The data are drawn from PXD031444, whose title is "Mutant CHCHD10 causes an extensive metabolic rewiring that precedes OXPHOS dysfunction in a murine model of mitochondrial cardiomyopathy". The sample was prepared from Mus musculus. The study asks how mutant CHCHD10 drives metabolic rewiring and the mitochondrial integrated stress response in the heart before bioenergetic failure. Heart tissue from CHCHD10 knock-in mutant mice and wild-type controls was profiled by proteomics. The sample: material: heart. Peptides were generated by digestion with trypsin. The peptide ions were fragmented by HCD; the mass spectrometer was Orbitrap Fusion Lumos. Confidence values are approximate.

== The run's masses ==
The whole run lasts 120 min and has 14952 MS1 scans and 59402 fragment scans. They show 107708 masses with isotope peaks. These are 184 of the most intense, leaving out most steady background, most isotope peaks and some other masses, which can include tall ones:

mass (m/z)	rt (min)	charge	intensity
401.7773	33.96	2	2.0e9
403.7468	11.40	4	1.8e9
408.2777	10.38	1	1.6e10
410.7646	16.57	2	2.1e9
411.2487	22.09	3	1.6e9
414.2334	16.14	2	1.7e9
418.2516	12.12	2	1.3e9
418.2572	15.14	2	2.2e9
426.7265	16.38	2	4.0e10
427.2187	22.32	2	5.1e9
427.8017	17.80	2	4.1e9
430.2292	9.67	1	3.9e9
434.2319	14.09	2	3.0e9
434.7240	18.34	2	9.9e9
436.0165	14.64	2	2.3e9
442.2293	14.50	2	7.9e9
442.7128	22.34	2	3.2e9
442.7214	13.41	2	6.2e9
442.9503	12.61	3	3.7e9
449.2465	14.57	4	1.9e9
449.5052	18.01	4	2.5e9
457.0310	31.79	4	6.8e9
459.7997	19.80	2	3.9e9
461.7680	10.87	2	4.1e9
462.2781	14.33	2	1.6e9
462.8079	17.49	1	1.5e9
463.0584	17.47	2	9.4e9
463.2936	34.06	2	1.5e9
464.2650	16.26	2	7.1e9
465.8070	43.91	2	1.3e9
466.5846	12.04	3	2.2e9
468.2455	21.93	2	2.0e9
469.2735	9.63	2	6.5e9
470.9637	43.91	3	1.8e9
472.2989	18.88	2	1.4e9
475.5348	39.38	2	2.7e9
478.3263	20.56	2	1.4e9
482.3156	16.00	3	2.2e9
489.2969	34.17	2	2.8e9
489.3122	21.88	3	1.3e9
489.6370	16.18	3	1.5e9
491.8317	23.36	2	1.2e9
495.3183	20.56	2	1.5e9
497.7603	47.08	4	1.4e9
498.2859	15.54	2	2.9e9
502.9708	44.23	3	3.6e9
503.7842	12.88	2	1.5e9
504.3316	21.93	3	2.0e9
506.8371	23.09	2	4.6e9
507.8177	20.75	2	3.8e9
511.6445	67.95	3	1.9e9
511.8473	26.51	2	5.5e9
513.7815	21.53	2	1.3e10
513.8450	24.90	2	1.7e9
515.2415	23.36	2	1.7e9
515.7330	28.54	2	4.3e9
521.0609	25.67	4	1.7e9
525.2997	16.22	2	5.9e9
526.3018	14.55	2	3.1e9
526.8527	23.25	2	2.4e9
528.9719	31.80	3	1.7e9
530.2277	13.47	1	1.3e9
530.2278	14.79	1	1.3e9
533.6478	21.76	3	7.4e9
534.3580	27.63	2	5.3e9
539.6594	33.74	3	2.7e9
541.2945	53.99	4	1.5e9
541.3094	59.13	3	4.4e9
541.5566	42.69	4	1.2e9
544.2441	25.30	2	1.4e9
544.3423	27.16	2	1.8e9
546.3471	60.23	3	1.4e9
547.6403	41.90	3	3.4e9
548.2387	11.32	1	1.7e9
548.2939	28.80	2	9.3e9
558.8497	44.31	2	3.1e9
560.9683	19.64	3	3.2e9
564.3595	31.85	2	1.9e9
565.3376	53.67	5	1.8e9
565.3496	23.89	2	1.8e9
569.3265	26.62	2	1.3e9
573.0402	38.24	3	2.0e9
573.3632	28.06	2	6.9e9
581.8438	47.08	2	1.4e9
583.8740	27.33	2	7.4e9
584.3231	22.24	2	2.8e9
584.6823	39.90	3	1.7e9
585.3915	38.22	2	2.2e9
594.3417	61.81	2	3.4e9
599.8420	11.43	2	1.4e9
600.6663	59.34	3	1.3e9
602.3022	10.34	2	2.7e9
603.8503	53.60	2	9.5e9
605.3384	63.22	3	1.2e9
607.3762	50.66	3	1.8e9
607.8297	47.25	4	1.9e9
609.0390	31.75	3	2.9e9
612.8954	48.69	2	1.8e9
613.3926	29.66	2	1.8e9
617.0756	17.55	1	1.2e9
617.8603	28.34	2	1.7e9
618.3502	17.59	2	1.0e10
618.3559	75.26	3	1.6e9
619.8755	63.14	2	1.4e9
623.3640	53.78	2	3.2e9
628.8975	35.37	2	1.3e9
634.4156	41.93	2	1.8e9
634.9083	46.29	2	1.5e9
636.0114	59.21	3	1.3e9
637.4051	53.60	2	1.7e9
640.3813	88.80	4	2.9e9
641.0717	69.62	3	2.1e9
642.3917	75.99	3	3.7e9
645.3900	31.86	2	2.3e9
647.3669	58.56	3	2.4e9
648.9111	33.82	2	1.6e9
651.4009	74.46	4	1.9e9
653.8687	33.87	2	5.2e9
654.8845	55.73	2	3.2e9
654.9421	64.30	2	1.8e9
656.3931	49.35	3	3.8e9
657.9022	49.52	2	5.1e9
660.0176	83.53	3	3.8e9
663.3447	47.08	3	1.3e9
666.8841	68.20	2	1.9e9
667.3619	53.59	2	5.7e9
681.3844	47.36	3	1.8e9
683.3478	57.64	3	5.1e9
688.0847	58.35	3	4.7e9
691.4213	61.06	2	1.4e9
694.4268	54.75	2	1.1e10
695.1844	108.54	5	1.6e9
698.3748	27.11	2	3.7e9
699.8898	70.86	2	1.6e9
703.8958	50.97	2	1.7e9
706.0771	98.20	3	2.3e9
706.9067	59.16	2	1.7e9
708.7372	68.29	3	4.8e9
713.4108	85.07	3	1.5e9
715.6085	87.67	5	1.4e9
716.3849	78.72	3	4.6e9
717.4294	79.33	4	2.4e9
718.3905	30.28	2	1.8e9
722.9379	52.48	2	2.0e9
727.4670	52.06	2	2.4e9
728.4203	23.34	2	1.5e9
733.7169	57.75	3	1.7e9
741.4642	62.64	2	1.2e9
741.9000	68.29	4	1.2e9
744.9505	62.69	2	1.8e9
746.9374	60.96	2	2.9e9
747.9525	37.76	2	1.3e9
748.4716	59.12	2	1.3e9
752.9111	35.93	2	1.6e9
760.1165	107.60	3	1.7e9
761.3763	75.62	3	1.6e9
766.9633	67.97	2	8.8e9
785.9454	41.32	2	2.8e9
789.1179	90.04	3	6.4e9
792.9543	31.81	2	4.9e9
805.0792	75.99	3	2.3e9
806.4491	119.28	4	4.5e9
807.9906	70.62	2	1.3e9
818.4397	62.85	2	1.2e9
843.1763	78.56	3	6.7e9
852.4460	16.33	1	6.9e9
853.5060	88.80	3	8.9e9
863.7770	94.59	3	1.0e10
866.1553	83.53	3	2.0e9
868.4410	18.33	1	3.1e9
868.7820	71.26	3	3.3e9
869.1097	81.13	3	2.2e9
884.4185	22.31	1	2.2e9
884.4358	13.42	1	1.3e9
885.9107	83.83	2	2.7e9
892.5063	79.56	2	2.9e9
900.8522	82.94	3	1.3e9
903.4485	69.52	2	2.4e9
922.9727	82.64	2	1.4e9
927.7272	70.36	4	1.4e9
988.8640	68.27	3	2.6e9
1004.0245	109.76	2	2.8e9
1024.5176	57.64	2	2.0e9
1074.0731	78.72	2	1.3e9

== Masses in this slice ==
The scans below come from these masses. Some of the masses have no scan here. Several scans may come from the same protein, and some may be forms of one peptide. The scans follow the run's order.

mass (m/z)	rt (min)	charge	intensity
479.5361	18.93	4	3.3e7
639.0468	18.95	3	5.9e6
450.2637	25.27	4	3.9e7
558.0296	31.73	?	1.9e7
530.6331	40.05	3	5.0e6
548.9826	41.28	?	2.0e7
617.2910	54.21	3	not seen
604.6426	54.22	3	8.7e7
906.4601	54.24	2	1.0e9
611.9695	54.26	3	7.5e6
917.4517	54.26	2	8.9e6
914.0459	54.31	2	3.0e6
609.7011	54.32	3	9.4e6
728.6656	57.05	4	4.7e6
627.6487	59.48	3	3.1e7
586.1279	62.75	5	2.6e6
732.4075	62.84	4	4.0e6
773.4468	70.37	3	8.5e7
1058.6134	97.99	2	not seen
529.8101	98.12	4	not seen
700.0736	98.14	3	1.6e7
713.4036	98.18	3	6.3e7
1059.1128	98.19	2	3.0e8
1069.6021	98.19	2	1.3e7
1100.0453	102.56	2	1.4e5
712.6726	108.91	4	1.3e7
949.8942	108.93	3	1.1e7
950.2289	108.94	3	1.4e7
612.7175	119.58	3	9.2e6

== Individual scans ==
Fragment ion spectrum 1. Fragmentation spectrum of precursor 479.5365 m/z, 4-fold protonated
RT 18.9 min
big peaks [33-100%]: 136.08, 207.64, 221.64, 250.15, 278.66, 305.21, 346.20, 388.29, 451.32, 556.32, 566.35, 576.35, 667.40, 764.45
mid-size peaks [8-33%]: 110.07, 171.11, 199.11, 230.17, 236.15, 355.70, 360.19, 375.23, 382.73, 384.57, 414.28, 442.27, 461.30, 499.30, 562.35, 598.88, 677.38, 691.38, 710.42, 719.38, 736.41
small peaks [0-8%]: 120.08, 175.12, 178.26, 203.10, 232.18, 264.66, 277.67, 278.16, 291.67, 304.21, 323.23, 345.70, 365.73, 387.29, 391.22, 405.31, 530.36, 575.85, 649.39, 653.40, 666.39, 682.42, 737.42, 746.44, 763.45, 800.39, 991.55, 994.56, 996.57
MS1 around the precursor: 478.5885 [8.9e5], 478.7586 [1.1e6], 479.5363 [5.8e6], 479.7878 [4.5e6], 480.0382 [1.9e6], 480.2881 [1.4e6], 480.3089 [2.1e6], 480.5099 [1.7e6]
Peak annotations: 110.07: imm(H); 136.08: imm(Y); 171.11: PT-CO internal; 199.11: PT internal; 221.64: b1²⁺; 250.15: b2²⁺; 278.66: b3²⁺; 305.21: cleaved tag; 360.19: b4²⁺; 382.73: y4²⁺; 384.57: b5³⁺; 414.28: a1; 442.27: b1; 451.32: y1; 499.30: b2; 530.36: K(tmtpro)P internal; 556.32: b3; 566.35: y2; 576.35: b5²⁺; 598.88: y5²⁺; 649.39: y3-H2O; 653.40: GYK(tmtpro) internal; 666.39: b7-H2O²⁺; 667.40: y3; 691.38: a4; 710.42: GGYK(tmtpro) internal; 719.38: b4; 746.44: y4-H2O; 764.45: y4
Match: (tmtpro)-HGGYK(tmtpro)PTDK(tmtpro) (99%)
Protein: Creatine kinase M-type (Ckm, P07310)

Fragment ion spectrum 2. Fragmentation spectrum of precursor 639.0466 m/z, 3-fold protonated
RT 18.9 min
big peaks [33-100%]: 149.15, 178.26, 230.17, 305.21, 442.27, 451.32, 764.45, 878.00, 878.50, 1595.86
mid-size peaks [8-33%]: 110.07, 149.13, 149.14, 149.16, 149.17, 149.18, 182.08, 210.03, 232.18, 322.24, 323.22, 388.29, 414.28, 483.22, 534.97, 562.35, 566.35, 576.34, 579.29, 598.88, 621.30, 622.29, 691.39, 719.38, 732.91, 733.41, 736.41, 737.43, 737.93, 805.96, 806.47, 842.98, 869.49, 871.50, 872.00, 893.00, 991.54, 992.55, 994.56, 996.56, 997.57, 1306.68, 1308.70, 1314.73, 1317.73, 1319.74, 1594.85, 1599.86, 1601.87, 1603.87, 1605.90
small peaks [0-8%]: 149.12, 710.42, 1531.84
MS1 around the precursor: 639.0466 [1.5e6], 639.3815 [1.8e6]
Same neutral mass as scan 1, at another charge and at about the same time. Recurring here: scan 1's b1, b4, b5²⁺, y1, y2, y4 and y5²⁺.
Peak annotations: 110.07: imm(H); 305.21: cleaved tag; 414.28: a1; 442.27: b1; 451.32: y1; 566.35: y2; 576.34: b5²⁺; 598.88: y5²⁺; 691.39: a4; 710.42: GGYK(tmtpro) internal; 719.38: b4; 732.91: b8²⁺; 733.41: b8²⁺ iso1; 737.43: y8²⁺; 737.93: y8²⁺ iso1; 764.45: y4
Match: (tmtpro)-HGGYK(tmtpro)PTDK(tmtpro) (99%)
Protein: Creatine kinase M-type (Ckm, P07310)

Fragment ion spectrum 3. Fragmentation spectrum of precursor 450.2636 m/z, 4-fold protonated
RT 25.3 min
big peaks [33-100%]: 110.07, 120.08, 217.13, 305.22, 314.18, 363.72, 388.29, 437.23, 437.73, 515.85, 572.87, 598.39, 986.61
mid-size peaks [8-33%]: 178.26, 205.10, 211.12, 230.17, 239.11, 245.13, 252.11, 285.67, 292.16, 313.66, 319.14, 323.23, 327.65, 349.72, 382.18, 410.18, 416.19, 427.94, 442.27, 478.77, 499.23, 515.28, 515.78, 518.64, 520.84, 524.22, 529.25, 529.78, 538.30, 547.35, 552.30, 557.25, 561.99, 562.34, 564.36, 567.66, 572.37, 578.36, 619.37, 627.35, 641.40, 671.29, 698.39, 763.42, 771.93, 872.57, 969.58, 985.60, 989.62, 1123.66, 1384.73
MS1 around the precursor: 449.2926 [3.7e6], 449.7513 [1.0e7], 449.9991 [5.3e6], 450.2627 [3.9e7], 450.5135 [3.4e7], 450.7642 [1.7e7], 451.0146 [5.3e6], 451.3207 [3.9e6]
Peak annotations: 110.07: imm(H); 120.08: imm(F); 217.13: a2; 245.13: b2; 305.22: cleaved tag; 319.14: b6-NH3²⁺; 327.65: b6²⁺; 410.18: GNTH internal; 416.19: b4; 427.94: y5³⁺; 499.23: b5-H2O; 515.85: y3²⁺; 518.64: y8³⁺; 564.36: y4-NH3²⁺; 567.66: y9³⁺; 572.87: y4²⁺; 598.39: y2; 641.40: y5²⁺
Match: PFGNTHNK(tmtpro)FK(tmtpro) (99%)
Protein: Creatine kinase M-type (Ckm, P07310)

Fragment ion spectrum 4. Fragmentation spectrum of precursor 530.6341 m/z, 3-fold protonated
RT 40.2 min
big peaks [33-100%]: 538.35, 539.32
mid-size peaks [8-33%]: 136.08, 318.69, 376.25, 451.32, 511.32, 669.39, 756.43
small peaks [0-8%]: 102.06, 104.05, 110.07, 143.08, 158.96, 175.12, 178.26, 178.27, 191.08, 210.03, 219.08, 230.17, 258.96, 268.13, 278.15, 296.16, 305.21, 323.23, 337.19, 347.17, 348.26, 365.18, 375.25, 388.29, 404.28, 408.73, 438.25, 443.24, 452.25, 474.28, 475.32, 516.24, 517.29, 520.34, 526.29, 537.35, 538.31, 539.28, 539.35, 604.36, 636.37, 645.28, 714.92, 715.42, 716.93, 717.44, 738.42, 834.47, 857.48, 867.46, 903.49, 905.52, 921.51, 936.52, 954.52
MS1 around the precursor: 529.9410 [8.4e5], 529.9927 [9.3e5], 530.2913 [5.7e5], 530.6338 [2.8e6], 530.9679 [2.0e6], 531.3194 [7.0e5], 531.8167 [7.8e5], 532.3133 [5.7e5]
Peak annotations: 104.05: imm(M); 136.08: imm(Y); 191.08: SM-CO internal; 219.08: SM internal; 278.15: PPT-H2O internal; 296.16: PPT internal; 305.21: cleaved tag; 348.26: a1; 376.25: b1; 451.32: y1; 511.32: a2; 517.29: y7-H2O²⁺; 520.34: y2-H2O; 526.29: y7²⁺; 538.35: y2; 539.32: b2; 636.37: b3; 669.39: y3; 738.42: y4-H2O; 756.43: y4; 834.47: b5; 857.48: y5; 903.49: b6-H2O; 936.52: y6-H2O; 954.52: y6
Match: (tmtpro)-AYPPTSMSK(tmtpro) (99%)
Protein: NAD(P)H-hydrate epimerase (Naxe, Q8K4Z3)

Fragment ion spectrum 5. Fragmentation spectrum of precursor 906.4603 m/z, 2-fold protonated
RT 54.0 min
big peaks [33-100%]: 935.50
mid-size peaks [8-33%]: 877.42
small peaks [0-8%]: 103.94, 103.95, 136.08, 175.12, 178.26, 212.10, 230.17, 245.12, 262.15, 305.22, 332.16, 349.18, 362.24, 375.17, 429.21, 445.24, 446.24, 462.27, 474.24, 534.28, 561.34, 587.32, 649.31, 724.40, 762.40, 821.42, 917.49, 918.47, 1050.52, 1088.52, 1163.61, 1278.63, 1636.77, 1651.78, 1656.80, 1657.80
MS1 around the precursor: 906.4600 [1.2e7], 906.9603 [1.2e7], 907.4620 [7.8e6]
Peak annotations: 136.08: imm(Y); 175.12: y1; 212.10: PN internal; 245.12: y2-NH3; 262.15: y2; 305.22: cleaved tag; 332.16: y3-NH3; 349.18: y3; 362.24: b1; 375.17: PNY internal; 445.24: y4-NH3; 462.27: y4; 474.24: PNYV internal; 534.28: b3; 561.34: y5; 587.32: PNYVL internal; 649.31: b4; 724.40: y6; 762.40: b5; 821.42: y7-NH3; 877.42: b6; 917.49: y8-H2O; 918.47: y8-NH3; 935.50: y8; 1050.52: y9; 1088.52: b8; 1163.61: y10; 1278.63: y11
Match: (tmtpro)-GGDDLDPNYVLSSR (99%)
Protein: Creatine kinase M-type (Ckm, P07310) (or a close relative)

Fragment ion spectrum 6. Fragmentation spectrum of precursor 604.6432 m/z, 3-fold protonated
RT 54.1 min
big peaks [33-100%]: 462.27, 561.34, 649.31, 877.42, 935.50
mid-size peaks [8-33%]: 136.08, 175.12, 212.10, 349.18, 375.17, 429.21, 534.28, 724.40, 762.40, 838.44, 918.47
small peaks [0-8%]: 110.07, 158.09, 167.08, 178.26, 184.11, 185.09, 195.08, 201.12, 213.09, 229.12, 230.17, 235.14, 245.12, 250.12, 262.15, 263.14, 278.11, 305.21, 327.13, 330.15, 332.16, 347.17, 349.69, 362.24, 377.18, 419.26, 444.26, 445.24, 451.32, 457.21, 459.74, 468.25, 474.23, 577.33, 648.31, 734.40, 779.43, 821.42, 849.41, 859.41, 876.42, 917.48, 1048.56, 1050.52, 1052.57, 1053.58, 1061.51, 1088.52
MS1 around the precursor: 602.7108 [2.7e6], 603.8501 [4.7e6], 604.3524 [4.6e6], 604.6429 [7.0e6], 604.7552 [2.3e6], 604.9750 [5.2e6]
Same neutral mass as scan 5, in a different charge state and at about the same time. The peaks in common include that scan's y1, y2, y3, y4, y5, y6, y8 and y9.
Peak annotations: 136.08: imm(Y); 158.09: y1-NH3; 175.12: y1; 184.11: PN-CO internal; 185.09: DP-CO internal; 201.12: LS internal; 212.10: PN internal; 213.09: DP internal; 229.12: DL internal; 235.14: YV-CO internal; 245.12: y2-NH3; 250.12: NY-CO internal; 262.15: y2; 263.14: YV internal; 278.11: NY internal; 305.21: cleaved tag; 327.13: DPN internal; 332.16: y3-NH3; 349.18: y3; 362.24: b1; 375.17: PNY internal; 377.18: NYV internal; 419.26: b2; 444.26: y4-H2O; 445.24: y4-NH3; 459.74: y8-NH3²⁺; 462.27: y4; 468.25: y8²⁺; 474.23: PNYV internal; 534.28: b3; 561.34: y5; 649.31: b4; 724.40: y6; 734.40: a5; 762.40: b5; 821.42: y7-NH3; 838.44: y7; 859.41: b6-H2O; 877.42: b6; 917.48: y8-H2O; 918.47: y8-NH3; 935.50: y8; 1050.52: y9; 1088.52: b8
Match: (tmtpro)-GGDDLDPNYVLSSR (99%)
Protein: Creatine kinase M-type (Ckm, P07310) (or a close relative)

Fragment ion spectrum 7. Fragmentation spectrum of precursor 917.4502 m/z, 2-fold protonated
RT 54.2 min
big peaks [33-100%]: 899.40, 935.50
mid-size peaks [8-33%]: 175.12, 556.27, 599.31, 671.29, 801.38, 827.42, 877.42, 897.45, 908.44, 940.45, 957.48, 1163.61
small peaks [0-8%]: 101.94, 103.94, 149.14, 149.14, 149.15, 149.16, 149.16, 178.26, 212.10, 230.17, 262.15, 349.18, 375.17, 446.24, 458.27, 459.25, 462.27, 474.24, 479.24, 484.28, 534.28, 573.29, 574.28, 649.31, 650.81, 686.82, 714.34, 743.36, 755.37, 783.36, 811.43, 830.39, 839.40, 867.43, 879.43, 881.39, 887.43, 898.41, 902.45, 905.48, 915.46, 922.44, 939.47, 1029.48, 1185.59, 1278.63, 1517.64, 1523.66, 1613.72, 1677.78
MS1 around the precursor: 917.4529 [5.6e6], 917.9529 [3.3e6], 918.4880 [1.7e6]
Against scan 6, the neutral mass is about 21.98 Da heavier. The peaks in common include scan 6's y1, y2, y3, y4 and y8. Moved by the same mass: scan 6's b3 to 556.27, b4 to 671.29, b6 to 899.40.
Peak annotations: 175.12: y1; 212.10: PN internal; 262.15: y2; 349.18: y3; 375.17: PNY internal; 459.25: y8-H2O²⁺; 462.27: y4; 474.24: PNYV internal; 556.27: b3; 671.29: b4; 881.39: b6-H2O; 899.40: b6; 908.44: parent-H2O²⁺; 935.50: y8; 1163.61: y10; 1278.63: y11
Match: (tmtpro)-GGDDLDPNYVLSSR with a sodium ion in place of a proton (+21.982 Da) (unlocalised) (90%)
Protein: Creatine kinase M-type (Ckm, P07310) (or a close relative)

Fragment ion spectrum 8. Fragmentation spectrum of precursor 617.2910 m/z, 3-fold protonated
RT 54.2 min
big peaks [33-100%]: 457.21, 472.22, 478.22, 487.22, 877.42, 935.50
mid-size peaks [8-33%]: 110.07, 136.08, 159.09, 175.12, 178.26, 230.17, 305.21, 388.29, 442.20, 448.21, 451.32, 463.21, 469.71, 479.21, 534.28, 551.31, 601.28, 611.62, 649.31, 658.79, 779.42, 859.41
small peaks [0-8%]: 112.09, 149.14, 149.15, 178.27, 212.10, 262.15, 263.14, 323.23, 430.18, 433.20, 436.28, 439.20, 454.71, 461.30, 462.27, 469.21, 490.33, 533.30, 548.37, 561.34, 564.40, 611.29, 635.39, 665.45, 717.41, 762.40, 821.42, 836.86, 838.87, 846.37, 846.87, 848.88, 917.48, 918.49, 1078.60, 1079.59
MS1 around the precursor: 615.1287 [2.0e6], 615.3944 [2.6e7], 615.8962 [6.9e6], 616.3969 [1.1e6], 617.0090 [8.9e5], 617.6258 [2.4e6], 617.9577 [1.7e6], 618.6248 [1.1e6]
Relative to scan 6, the neutral mass is about 37.94 Da heavier. Shared peaks include that scan's b3, b4, b5, y1, y2, y4, y5 and y8.
Peak annotations: 112.09: imm(R-NH3); 136.08: imm(Y); 175.12: y1; 262.15: y2; 305.21: cleaved tag; 462.27: y4; 534.28: b3; 561.34: y5; 601.28: y10²⁺; 611.29: parent-H2O³⁺; 649.31: b4; 658.79: y11²⁺; 762.40: b5; 821.42: y7-NH3; 917.48: y8-H2O; 918.49: y8-H2O iso1; 935.50: y8
Match: (tmtpro)-GGDDLDPNYVLSSR and a calcium ion in place of two protons (+37.947 Da), position not fixed by the fragments (90%)
Protein: Creatine kinase M-type (Ckm, P07310) (or a close relative)

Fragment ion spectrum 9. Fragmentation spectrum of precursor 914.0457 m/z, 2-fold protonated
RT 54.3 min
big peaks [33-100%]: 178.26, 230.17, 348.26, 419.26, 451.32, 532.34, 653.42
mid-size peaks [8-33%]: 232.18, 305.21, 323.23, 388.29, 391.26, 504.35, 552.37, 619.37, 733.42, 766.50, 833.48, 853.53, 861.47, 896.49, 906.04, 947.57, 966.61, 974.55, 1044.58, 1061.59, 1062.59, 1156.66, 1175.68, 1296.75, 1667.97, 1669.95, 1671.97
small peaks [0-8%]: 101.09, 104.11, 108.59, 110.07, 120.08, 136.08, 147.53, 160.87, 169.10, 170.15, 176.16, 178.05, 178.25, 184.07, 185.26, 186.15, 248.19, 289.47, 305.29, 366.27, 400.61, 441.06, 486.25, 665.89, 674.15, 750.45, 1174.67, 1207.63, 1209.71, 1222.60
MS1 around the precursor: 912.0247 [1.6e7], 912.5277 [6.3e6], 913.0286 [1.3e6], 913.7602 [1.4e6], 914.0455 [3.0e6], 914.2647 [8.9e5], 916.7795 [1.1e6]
Peak annotations: 305.21: cleaved tag; 391.26: a1; 419.26: b1; 451.32: y1; 504.35: a2; 532.34: b2; 552.37: y2; 619.37: b3; 653.42: y3; 733.42: b4; 766.50: y4; 833.48: a5; 853.53: y5; 861.47: b5; 966.61: y6; 974.55: b6; 1061.59: b7; 1062.59: b7 iso1; 1156.66: b8-H2O; 1174.67: b8; 1175.68: b8 iso1
Match: (tmtpro)-NISNQLSITTK(tmtpro) (99%)
Protein: Secernin-3 (Scrn3, Q3TMH2)

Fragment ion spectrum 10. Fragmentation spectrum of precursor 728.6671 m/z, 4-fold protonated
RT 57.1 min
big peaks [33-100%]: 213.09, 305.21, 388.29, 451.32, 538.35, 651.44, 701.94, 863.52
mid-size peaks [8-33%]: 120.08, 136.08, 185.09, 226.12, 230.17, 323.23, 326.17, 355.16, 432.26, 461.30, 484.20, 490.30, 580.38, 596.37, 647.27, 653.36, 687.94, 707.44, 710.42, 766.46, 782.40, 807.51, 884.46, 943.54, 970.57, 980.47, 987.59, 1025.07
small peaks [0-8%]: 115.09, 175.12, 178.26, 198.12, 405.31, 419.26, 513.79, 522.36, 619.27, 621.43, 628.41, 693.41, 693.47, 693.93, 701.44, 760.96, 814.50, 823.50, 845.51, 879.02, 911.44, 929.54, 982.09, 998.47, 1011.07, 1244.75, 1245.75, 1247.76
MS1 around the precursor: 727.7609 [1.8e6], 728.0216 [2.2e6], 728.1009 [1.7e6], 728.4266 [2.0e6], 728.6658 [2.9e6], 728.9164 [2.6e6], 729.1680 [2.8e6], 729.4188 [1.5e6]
Peak annotations: 120.08: imm(F); 136.08: imm(Y); 185.09: PD-CO internal; 198.12: PQ-CO internal; 213.09: PD internal; 226.12: PQ internal; 305.21: cleaved tag; 326.17: PDL internal; 355.16: PQE internal; 432.26: y5²⁺; 451.32: y1; 484.20: PQEE internal; 513.79: y6²⁺; 538.35: y2; 580.38: b2; 596.37: YK(tmtpro) internal; 647.27: PQEEY internal; 651.44: y3; 693.47: b3; 701.94: b6²⁺; 710.42: NYK(tmtpro) internal; 766.46: y4; 807.51: b4; 814.50: b8²⁺; 823.50: K(tmtpro)LNY internal; 845.51: y5-H2O; 863.52: y5; 879.02: b9²⁺; 943.54: b10²⁺; 970.57: b5; 1025.07: b11²⁺
Match: FK(tmtpro)LNYK(tmtpro)PQEEYPDLSK(tmtpro) (99%)
Protein: Creatine kinase M-type (Ckm, P07310)

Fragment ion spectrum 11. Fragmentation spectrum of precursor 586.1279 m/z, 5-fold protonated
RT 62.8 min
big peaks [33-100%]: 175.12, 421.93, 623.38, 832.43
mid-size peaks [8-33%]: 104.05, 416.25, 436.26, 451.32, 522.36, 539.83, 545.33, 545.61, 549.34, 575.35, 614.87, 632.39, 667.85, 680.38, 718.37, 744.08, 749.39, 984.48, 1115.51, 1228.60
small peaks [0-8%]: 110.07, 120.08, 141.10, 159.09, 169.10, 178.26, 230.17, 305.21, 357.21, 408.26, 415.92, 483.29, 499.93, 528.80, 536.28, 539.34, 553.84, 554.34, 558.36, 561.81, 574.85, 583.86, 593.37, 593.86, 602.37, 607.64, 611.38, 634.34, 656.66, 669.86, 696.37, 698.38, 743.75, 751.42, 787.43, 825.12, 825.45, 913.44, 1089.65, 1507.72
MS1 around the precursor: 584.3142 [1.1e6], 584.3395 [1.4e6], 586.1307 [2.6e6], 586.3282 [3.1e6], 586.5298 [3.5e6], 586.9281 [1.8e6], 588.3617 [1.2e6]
Peak annotations: 104.05: imm(M); 141.10: PA-CO internal; 169.10: PA internal; 175.12: y1; 305.21: cleaved tag; 357.21: y6²⁺; 408.26: a1; 421.93: y11³⁺; 436.26: b1; 483.29: y8-NH3²⁺; 539.34: y9-H2O²⁺; 539.83: y9-NH3²⁺; 549.34: b2; 561.81: b7²⁺; 574.85: y10-H2O²⁺; 575.35: y10-NH3²⁺; 583.86: y10²⁺; 623.38: y11-H2O²⁺; 632.39: y11²⁺; 667.85: b9²⁺; 680.38: b3; 696.37: y6-NH3; 718.37: b10²⁺; 751.42: b4; 832.43: b12²⁺
Match: (tmtpro)-MIMATNRPDTLDPALLRPGRLDR (99%)
Protein: 26S proteasome regulatory subunit 10B (Psmc6, P62334)

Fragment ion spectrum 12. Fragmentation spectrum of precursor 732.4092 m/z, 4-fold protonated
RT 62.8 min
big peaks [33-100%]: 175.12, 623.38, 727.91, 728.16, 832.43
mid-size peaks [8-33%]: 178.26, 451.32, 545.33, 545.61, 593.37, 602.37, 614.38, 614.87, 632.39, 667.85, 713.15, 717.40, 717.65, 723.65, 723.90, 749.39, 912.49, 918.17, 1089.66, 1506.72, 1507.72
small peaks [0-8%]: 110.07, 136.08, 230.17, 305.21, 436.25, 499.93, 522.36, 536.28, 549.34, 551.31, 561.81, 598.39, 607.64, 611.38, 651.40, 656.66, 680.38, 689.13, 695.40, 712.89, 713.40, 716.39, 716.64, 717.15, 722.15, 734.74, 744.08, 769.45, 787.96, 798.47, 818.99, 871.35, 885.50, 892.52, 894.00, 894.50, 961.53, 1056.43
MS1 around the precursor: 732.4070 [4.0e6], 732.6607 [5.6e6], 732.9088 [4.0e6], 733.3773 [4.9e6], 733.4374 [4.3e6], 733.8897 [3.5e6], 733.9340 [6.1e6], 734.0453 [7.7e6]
The same neutral mass as scan 11, at another charge and at about the same time. Shared peaks include scan 11's b1, b2, b3, b7²⁺, b9²⁺, b12²⁺, y1 and y11²⁺.
Peak annotations: 175.12: y1; 305.21: cleaved tag; 436.25: b1; 549.34: b2; 561.81: b7²⁺; 623.38: y11-H2O²⁺; 632.39: y11²⁺; 667.85: b9²⁺; 680.38: b3; 695.40: y6-H2O; 713.40: y6; 727.91: parent-H2O⁴⁺; 728.16: parent-NH3⁴⁺; 787.96: y14-H2O²⁺; 832.43: b12²⁺; 894.00: y16-H2O²⁺; 894.50: y16-H2O²⁺ iso1; 918.17: b22³⁺
Match: (tmtpro)-MIMATNRPDTLDPALLRPGRLDR (90%)
Protein: 26S proteasome regulatory subunit 10B (Psmc6, P62334)

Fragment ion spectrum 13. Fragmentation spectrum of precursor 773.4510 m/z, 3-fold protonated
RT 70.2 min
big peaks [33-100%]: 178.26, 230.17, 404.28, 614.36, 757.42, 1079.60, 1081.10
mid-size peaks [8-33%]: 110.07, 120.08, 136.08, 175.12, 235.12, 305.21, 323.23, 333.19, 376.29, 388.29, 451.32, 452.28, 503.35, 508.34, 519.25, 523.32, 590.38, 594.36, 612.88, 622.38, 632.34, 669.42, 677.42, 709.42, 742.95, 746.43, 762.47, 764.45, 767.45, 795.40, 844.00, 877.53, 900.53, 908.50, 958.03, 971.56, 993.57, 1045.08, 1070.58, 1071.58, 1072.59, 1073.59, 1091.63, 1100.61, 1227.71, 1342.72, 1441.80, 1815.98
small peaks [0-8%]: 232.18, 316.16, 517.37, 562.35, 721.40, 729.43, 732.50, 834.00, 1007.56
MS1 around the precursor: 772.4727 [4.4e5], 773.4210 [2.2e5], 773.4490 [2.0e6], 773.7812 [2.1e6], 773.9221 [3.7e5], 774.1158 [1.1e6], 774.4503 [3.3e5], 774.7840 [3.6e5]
Peak annotations: 136.08: imm(Y); 175.12: y1; 305.21: cleaved tag; 316.16: y3-NH3; 333.19: y3; 376.29: a1; 404.28: b1; 503.35: b2; 519.25: y5; 590.38: b3; 614.36: y8²⁺; 632.34: y6; 677.42: b4; 721.40: y10²⁺; 746.43: b5-H2O; 762.47: b9²⁺; 764.45: b5; 767.45: parent-H2O³⁺; 795.40: y7; 844.00: b10²⁺; 877.53: b6; 900.53: b11²⁺; 908.50: y14²⁺; 958.03: y15²⁺; 993.57: b13²⁺; 1091.63: b8; 1227.71: y8; 1342.72: y9; 1441.80: y10; 1815.98: y14
Match: (tmtpro)-VVSSSIVDK(tmtpro)YIGESAR (90%)
Protein: 26S proteasome regulatory subunit 10B (Psmc6, P62334)

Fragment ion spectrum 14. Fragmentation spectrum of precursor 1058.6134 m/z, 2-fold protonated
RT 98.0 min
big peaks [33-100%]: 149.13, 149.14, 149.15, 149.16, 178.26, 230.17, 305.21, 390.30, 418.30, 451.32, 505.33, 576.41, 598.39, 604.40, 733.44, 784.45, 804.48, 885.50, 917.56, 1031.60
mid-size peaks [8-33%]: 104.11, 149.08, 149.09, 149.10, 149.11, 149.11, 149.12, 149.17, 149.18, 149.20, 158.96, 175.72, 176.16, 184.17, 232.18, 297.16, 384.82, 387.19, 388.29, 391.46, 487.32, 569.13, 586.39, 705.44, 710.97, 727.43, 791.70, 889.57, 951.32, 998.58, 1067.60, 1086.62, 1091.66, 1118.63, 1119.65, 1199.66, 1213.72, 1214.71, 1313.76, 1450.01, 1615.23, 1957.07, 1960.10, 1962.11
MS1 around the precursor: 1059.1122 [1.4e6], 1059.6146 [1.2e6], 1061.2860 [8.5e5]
Peak annotations: 305.21: cleaved tag; 387.19: SVEA internal; 390.30: a1; 418.30: b1; 451.32: y1; 487.32: b2-H2O; 505.33: b2; 576.41: a3; 586.39: b3-H2O; 598.39: y2; 604.40: b3; 705.44: a4; 727.43: y3; 733.44: b4; 784.45: y4; 804.48: b5; 885.50: y5; 889.57: a6; 917.56: b6; 998.58: y6; 1031.60: b7; 1067.60: y7-H2O; 1118.63: b8; 1199.66: y8; 1213.72: b9-H2O
Match: (tmtpro)-LSVEALNSLTGEFK(tmtpro) (99%)
Protein: Creatine kinase M-type (Ckm, P07310)

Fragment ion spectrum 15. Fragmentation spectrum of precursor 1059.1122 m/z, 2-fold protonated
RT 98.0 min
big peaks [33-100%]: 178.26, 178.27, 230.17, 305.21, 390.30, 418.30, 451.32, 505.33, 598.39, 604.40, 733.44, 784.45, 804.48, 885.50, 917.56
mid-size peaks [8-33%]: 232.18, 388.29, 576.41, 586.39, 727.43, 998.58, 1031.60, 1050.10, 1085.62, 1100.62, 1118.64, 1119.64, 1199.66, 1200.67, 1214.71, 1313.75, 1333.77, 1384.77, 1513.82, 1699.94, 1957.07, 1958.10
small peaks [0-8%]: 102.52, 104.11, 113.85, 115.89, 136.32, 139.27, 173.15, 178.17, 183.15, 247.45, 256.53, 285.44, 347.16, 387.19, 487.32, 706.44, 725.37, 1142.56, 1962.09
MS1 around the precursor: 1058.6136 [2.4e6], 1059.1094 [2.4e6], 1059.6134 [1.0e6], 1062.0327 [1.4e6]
Peak annotations: 305.21: cleaved tag; 387.19: SVEA internal; 390.30: a1; 418.30: b1; 451.32: y1; 487.32: b2-H2O; 505.33: b2; 576.41: a3; 586.39: b3-H2O; 598.39: y2; 604.40: b3; 727.43: y3; 733.44: b4; 784.45: y4; 804.48: b5; 885.50: y5; 917.56: b6; 998.58: y6; 1031.60: b7; 1050.10: parent-NH3²⁺; 1085.62: y7; 1100.62: b8-H2O; 1118.64: b8; 1119.64: b8 iso1; 1199.66: y8; 1200.67: y8 iso1
Match: (tmtpro)-LSVEALNSLTGEFK(tmtpro) picked at isotope +1 (90%)
Protein: Creatine kinase M-type (Ckm, P07310)

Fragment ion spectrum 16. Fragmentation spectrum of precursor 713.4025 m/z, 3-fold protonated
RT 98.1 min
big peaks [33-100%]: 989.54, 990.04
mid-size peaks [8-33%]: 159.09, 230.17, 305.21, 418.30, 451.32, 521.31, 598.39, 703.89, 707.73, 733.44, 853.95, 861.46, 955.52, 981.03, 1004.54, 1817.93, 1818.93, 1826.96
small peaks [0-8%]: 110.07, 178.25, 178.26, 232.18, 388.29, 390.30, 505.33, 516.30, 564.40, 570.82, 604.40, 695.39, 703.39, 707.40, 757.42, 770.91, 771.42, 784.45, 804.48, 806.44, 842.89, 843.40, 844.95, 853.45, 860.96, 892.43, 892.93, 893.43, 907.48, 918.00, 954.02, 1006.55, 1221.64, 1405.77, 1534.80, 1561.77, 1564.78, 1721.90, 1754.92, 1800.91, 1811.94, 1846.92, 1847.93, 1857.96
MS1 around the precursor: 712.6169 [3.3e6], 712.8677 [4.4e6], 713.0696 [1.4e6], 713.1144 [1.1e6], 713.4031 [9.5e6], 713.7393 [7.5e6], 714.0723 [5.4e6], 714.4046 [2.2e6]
Against scan 14, this peptide measures about 21.97 Da heavier. Shared peaks include scan 14's b1, b2, b3, b4, b5, y1 and y2. Moved by the same mass: scan 14's y4 to 806.44, y5 to 907.48, y8 to 1221.64.
Peak annotations: 305.21: cleaved tag; 390.30: a1; 418.30: b1; 451.32: y1; 505.33: b2; 598.39: y2; 604.40: b3; 703.39: y10²⁺; 703.89: y10²⁺ iso1; 707.40: parent-H2O³⁺; 707.73: parent-NH3³⁺; 733.44: b4; 804.48: b5; 806.44: y4; 860.96: y13²⁺; 861.46: y13²⁺ iso1; 907.48: y5; 1221.64: y8; 1405.77: y10; 1534.80: y11
Match: (tmtpro)-LSVEALNSLTGEFK(tmtpro) with a sodium ion in place of a proton (+21.982 Da) (unlocalised) (90%)
Protein: Creatine kinase M-type (Ckm, P07310)

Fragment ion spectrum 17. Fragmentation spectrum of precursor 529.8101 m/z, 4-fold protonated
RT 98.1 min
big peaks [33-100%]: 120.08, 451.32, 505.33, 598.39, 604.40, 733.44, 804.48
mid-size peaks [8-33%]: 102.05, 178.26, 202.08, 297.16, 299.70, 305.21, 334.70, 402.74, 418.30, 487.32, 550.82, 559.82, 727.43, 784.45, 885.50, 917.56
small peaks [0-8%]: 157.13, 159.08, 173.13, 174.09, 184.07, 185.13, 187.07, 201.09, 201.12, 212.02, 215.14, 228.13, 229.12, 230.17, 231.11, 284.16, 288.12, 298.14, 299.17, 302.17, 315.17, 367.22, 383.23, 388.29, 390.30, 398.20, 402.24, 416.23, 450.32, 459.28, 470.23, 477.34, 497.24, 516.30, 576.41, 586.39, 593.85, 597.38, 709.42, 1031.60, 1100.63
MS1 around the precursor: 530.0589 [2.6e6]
The same neutral mass as scan 14, in a different charge state and at about the same time. Shared peaks include that scan's b5, b6, b7, y1, y2, y3, y4 and y5.
Peak annotations: 102.05: imm(E); 120.08: imm(F); 157.13: AL-CO internal; 159.08: TG internal; 173.13: SL-CO internal; 174.09: NS-CO internal; 184.07: NS-H2O internal; 185.13: AL internal; 187.07: GE internal; 201.09: EA internal; 201.12: SL internal; 202.08: NS internal; 215.14: LT internal; 228.13: LN internal; 229.12: VE internal; 284.16: SLT-H2O internal; 288.12: TGE internal; 297.16: LNS-H2O internal; 299.17: ALN internal; 299.70: y2²⁺; 302.17: SLT internal; 305.21: cleaved tag; 315.17: LNS internal; 390.30: a1; 418.30: b1; 451.32: y1; 477.34: a2; 487.32: b2-H2O; 505.33: b2; 576.41: a3; 586.39: b3-H2O; 598.39: y2; 604.40: b3; 709.42: y3-H2O; 727.43: y3; 733.44: b4; 784.45: y4; 804.48: b5; 885.50: y5; 917.56: b6; 1031.60: b7; 1100.63: b8-H2O
Match: (tmtpro)-LSVEALNSLTGEFK(tmtpro) (99%)
Protein: Creatine kinase M-type (Ckm, P07310)

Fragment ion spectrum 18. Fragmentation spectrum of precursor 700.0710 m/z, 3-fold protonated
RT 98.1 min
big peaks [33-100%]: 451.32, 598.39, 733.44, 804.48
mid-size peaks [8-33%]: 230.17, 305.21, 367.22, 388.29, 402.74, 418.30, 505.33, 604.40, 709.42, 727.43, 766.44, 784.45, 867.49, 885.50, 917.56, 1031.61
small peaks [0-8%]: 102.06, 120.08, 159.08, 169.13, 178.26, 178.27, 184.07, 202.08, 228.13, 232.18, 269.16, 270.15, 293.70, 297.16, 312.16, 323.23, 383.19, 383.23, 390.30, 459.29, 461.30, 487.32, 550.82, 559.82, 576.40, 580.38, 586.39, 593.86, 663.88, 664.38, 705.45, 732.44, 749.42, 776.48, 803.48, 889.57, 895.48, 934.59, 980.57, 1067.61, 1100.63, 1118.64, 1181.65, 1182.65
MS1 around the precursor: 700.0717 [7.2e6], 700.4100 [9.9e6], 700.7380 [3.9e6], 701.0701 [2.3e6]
Relative to scan 17, this peptide measures about 18.02 Da lighter. The peaks in common include that scan's b4, b5, b6, b7, y1, y2, y3 and y4. Shifted by that mass: scan 17's y5 to 867.49.
Peak annotations: 102.06: imm(E); 120.08: imm(F); 184.07: NS-H2O internal; 202.08: NS internal; 228.13: LN internal; 305.21: cleaved tag; 383.19: LT(-h2o)GE internal; 390.30: a1; 418.30: b1; 451.32: y1; 487.32: b2-H2O; 505.33: b2; 576.40: a3; 580.38: y2-H2O; 586.39: b3-H2O; 598.39: y2; 604.40: b3; 705.45: a4; 709.42: y3-H2O; 727.43: y3; 733.44: b4; 766.44: y4-H2O; 776.48: a5; 784.45: y4; 804.48: b5; 867.49: y5; 889.57: a6; 917.56: b6; 980.57: y6; 1031.61: b7; 1067.61: y7; 1100.63: b8-H2O; 1118.64: b8; 1181.65: y8; 1182.65: y8 iso1
Match: (tmtpro)-LSVEALNSLT(-h2o)GEFK(tmtpro) (60%); alternatively (tmtpro)-LSVEALNSLTGE(-h2o)FK(tmtpro) (15%); alternatively (tmtpro)-LSVEALNS(-h2o)LTGEFK(tmtpro) (10%)
Protein: Creatine kinase M-type (Ckm, P07310), if the peptide is right

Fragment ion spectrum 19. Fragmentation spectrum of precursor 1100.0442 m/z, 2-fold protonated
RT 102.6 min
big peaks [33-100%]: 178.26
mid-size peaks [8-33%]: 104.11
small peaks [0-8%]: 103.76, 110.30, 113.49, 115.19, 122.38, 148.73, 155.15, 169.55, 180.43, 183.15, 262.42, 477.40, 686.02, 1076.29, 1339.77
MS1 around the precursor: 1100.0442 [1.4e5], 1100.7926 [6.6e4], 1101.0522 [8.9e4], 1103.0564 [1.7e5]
Peak annotations: nothing assigned
Match: no confident match

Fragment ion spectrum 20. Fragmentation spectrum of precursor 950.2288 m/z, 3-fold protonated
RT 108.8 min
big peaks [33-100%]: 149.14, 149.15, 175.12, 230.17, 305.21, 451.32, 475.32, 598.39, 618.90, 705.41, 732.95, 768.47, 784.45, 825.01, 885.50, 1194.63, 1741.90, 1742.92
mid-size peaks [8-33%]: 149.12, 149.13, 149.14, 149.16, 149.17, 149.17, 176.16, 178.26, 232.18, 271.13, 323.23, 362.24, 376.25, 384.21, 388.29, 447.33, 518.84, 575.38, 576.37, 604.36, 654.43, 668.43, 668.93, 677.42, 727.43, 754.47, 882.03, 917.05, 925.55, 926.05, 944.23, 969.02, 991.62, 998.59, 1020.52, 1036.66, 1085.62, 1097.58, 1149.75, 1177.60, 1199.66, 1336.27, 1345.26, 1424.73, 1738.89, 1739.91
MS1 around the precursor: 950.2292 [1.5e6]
Peak annotations: 305.21: cleaved tag; 376.25: b1; 384.21: y4-NH3²⁺; 447.33: a2; 451.32: y1; 475.32: b2; 518.84: b4²⁺; 575.38: b5²⁺; 576.37: a3; 598.39: y2; 604.36: b3; 618.90: b6²⁺; 668.43: b7²⁺; 668.93: b7²⁺ iso1; 727.43: y3; 732.95: b8²⁺; 768.47: b9²⁺; 784.45: y4; 825.01: b10²⁺; 882.03: b11²⁺; 885.50: y5; 925.55: b12²⁺; 926.05: b12²⁺ iso1; 944.23: parent-NH3³⁺; 998.59: y6; 1036.66: b4; 1085.62: y7; 1149.75: b5; 1199.66: y8
Match: (tmtpro)-AVEK(tmtpro)LSVEALNSLTGEFK(tmtpro) picked at isotope +1 (99%)
Protein: Creatine kinase M-type (Ckm, P07310)

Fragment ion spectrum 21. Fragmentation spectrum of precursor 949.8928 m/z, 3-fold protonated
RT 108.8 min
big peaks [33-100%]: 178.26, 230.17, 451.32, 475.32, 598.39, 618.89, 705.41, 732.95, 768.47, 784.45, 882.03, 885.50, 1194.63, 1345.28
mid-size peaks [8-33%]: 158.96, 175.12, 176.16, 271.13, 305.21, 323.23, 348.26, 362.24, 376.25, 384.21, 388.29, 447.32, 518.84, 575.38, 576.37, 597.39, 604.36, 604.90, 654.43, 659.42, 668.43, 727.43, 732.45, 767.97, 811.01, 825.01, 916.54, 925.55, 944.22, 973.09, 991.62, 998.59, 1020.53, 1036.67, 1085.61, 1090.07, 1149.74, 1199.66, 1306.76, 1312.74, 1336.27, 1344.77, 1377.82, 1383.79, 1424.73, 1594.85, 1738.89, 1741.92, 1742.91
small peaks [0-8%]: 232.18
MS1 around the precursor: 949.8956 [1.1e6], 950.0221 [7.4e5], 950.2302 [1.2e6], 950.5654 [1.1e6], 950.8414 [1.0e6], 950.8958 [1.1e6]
Relative to scan 14, this peptide measures about 731.44 Da heavier. Shared peaks include that scan's y1, y2, y3, y4, y5, y6 and y8.
Peak annotations: 305.21: cleaved tag; 348.26: a1; 376.25: b1; 384.21: y4-NH3²⁺; 447.32: a2; 451.32: y1; 475.32: b2; 518.84: b4²⁺; 575.38: b5²⁺; 576.37: a3; 598.39: y2; 604.36: b3; 618.89: b6²⁺; 659.42: b7-H2O²⁺; 668.43: b7²⁺; 727.43: y3; 732.95: b8²⁺; 768.47: b9²⁺; 784.45: y4; 825.01: b10²⁺; 882.03: b11²⁺; 885.50: y5; 916.54: b12-H2O²⁺; 925.55: b12²⁺; 944.22: parent-NH3³⁺; 973.09: b13-H2O²⁺; 998.59: y6; 1036.67: b4; 1085.61: y7; 1199.66: y8; 1312.74: y9; 1383.79: y10
Match: (tmtpro)-AVEK(tmtpro)LSVEALNSLTGEFK(tmtpro) (99%)
Protein: Creatine kinase M-type (Ckm, P07310)

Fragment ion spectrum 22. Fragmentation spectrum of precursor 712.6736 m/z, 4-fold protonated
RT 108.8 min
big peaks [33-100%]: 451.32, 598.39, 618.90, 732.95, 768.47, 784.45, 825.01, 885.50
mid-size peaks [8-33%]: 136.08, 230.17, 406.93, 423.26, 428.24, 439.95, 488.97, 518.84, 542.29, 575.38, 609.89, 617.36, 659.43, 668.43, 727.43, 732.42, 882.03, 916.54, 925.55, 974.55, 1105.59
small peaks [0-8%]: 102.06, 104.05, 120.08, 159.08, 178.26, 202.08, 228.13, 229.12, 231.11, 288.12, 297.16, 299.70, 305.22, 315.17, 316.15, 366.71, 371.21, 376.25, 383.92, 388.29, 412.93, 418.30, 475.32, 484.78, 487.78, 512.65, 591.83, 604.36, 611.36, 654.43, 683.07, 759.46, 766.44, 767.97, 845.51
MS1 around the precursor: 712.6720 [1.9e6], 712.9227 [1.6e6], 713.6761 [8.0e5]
The same neutral mass as scan 21, in a different charge state and at about the same time. Recurring here: that scan's b10²⁺, b11²⁺, b12²⁺, y1, y2, y3, y4 and y5.
Peak annotations: 102.06: imm(E); 120.08: imm(F); 159.08: TG internal; 202.08: NS internal; 228.13: LN internal; 229.12: VE internal; 288.12: TGE internal; 297.16: LNS-H2O internal; 299.70: y2²⁺; 305.22: cleaved tag; 315.17: LNS internal; 316.15: SVE internal; 376.25: b1; 451.32: y1; 475.32: b2; 518.84: b4²⁺; 575.38: b5²⁺; 598.39: y2; 604.36: b3; 609.89: b6-H2O²⁺; 618.90: b6²⁺; 659.43: b7-H2O²⁺; 668.43: b7²⁺; 727.43: y3; 732.95: b8²⁺; 759.46: b9-H2O²⁺; 766.44: y4-H2O; 768.47: b9²⁺; 784.45: y4; 825.01: b10²⁺; 882.03: b11²⁺; 885.50: y5; 916.54: b12-H2O²⁺; 925.55: b12²⁺
Match: (tmtpro)-AVEK(tmtpro)LSVEALNSLTGEFK(tmtpro) (99%)
Protein: Creatine kinase M-type (Ckm, P07310)

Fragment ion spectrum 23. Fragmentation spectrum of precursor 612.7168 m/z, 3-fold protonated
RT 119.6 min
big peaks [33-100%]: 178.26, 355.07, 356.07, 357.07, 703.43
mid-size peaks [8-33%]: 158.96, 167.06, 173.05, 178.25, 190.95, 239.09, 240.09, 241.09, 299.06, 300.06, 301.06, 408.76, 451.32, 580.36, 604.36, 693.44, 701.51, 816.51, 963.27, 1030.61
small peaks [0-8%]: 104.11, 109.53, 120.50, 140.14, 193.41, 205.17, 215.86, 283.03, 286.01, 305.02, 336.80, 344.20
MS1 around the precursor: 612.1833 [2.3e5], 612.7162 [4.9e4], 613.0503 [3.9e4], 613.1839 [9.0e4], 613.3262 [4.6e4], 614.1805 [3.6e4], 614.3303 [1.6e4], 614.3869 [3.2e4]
Peak annotations: 451.32: y1; 580.36: y2; 604.36: b3; 693.44: y3; 703.43: b4; 816.51: b5; 1030.61: b7
Match: (tmtpro)-ALDVIVDLLEK(tmtpro) (99%)
Protein: Secernin-3 (Scrn3, Q3TMH2)

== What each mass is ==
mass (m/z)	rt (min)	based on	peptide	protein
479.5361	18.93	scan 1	(tmtpro)-HGGYK(tmtpro)PTDK(tmtpro)	Ckm
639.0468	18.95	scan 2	(tmtpro)-HGGYK(tmtpro)PTDK(tmtpro)	Ckm
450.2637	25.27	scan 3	PFGNTHNK(tmtpro)FK(tmtpro)	Ckm
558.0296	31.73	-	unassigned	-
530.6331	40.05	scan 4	(tmtpro)-AYPPTSMSK(tmtpro)	Naxe
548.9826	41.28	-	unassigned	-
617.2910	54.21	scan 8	(tmtpro)-GGDDLDPNYVLSSR with a calcium ion in place of two protons (+37.947 Da); the site is not settled	Ckm (or a close relative)
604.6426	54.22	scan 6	(tmtpro)-GGDDLDPNYVLSSR	Ckm (or a close relative)
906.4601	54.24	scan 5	(tmtpro)-GGDDLDPNYVLSSR	Ckm (or a close relative)
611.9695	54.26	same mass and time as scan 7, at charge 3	(tmtpro)-GGDDLDPNYVLSSR and a sodium ion in place of a proton (+21.982 Da), position not fixed by the fragments	Ckm (or a close relative)
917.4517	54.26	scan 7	(tmtpro)-GGDDLDPNYVLSSR and a sodium ion in place of a proton (+21.982 Da), position not fixed by the fragments	Ckm (or a close relative)
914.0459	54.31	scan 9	(tmtpro)-NISNQLSITTK(tmtpro)	Scrn3
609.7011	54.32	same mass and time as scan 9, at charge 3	(tmtpro)-NISNQLSITTK(tmtpro)	Scrn3
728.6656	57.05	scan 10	FK(tmtpro)LNYK(tmtpro)PQEEYPDLSK(tmtpro)	Ckm
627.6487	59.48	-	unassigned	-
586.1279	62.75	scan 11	(tmtpro)-MIMATNRPDTLDPALLRPGRLDR	Psmc6
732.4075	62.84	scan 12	(tmtpro)-MIMATNRPDTLDPALLRPGRLDR	Psmc6
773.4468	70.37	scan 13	(tmtpro)-VVSSSIVDK(tmtpro)YIGESAR	Psmc6
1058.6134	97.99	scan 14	(tmtpro)-LSVEALNSLTGEFK(tmtpro)	Ckm
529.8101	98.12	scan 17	(tmtpro)-LSVEALNSLTGEFK(tmtpro)	Ckm
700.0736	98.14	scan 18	(tmtpro)-LSVEALNSLT(-h2o)GEFK(tmtpro) (uncertain)	Ckm, if the peptide is right
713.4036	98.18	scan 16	(tmtpro)-LSVEALNSLTGEFK(tmtpro) with a sodium ion in place of a proton (+21.982 Da); the site is not settled	Ckm
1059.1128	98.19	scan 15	(tmtpro)-LSVEALNSLTGEFK(tmtpro) picked at isotope +1	Ckm
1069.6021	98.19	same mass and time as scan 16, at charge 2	(tmtpro)-LSVEALNSLTGEFK(tmtpro) with a sodium ion in place of a proton (+21.982 Da) (unlocalised)	Ckm
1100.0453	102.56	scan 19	unassigned	-
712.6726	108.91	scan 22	(tmtpro)-AVEK(tmtpro)LSVEALNSLTGEFK(tmtpro)	Ckm
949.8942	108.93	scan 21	(tmtpro)-AVEK(tmtpro)LSVEALNSLTGEFK(tmtpro)	Ckm
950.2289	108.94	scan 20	(tmtpro)-AVEK(tmtpro)LSVEALNSLTGEFK(tmtpro) picked at isotope +1	Ckm
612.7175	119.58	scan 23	(tmtpro)-ALDVIVDLLEK(tmtpro)	Scrn3

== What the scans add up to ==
- Scans 1, 2, 3, 5, 6, 7, 8, 10, 14, 15, 16, 17, 20, 21 and 22: 6 peptides of Creatine kinase M-type (Ckm, P07310). These scans cover residues 2-25, 97-105, 117-130 and 153-170 of its 381 residues. 1 of the peptides could also come from a close relative. Scan 18 may belong here too.
- Scans 9 and 23: 2 peptides of Secernin-3 (Scrn3, Q3TMH2). These scans cover residues 126-136 and 183-193 of its 418 residues.
- Scans 11, 12 and 13: 2 peptides of 26S proteasome regulatory subunit 10B (Psmc6, P62334). These scans cover residues 198-213 and 275-297 of its 389 residues.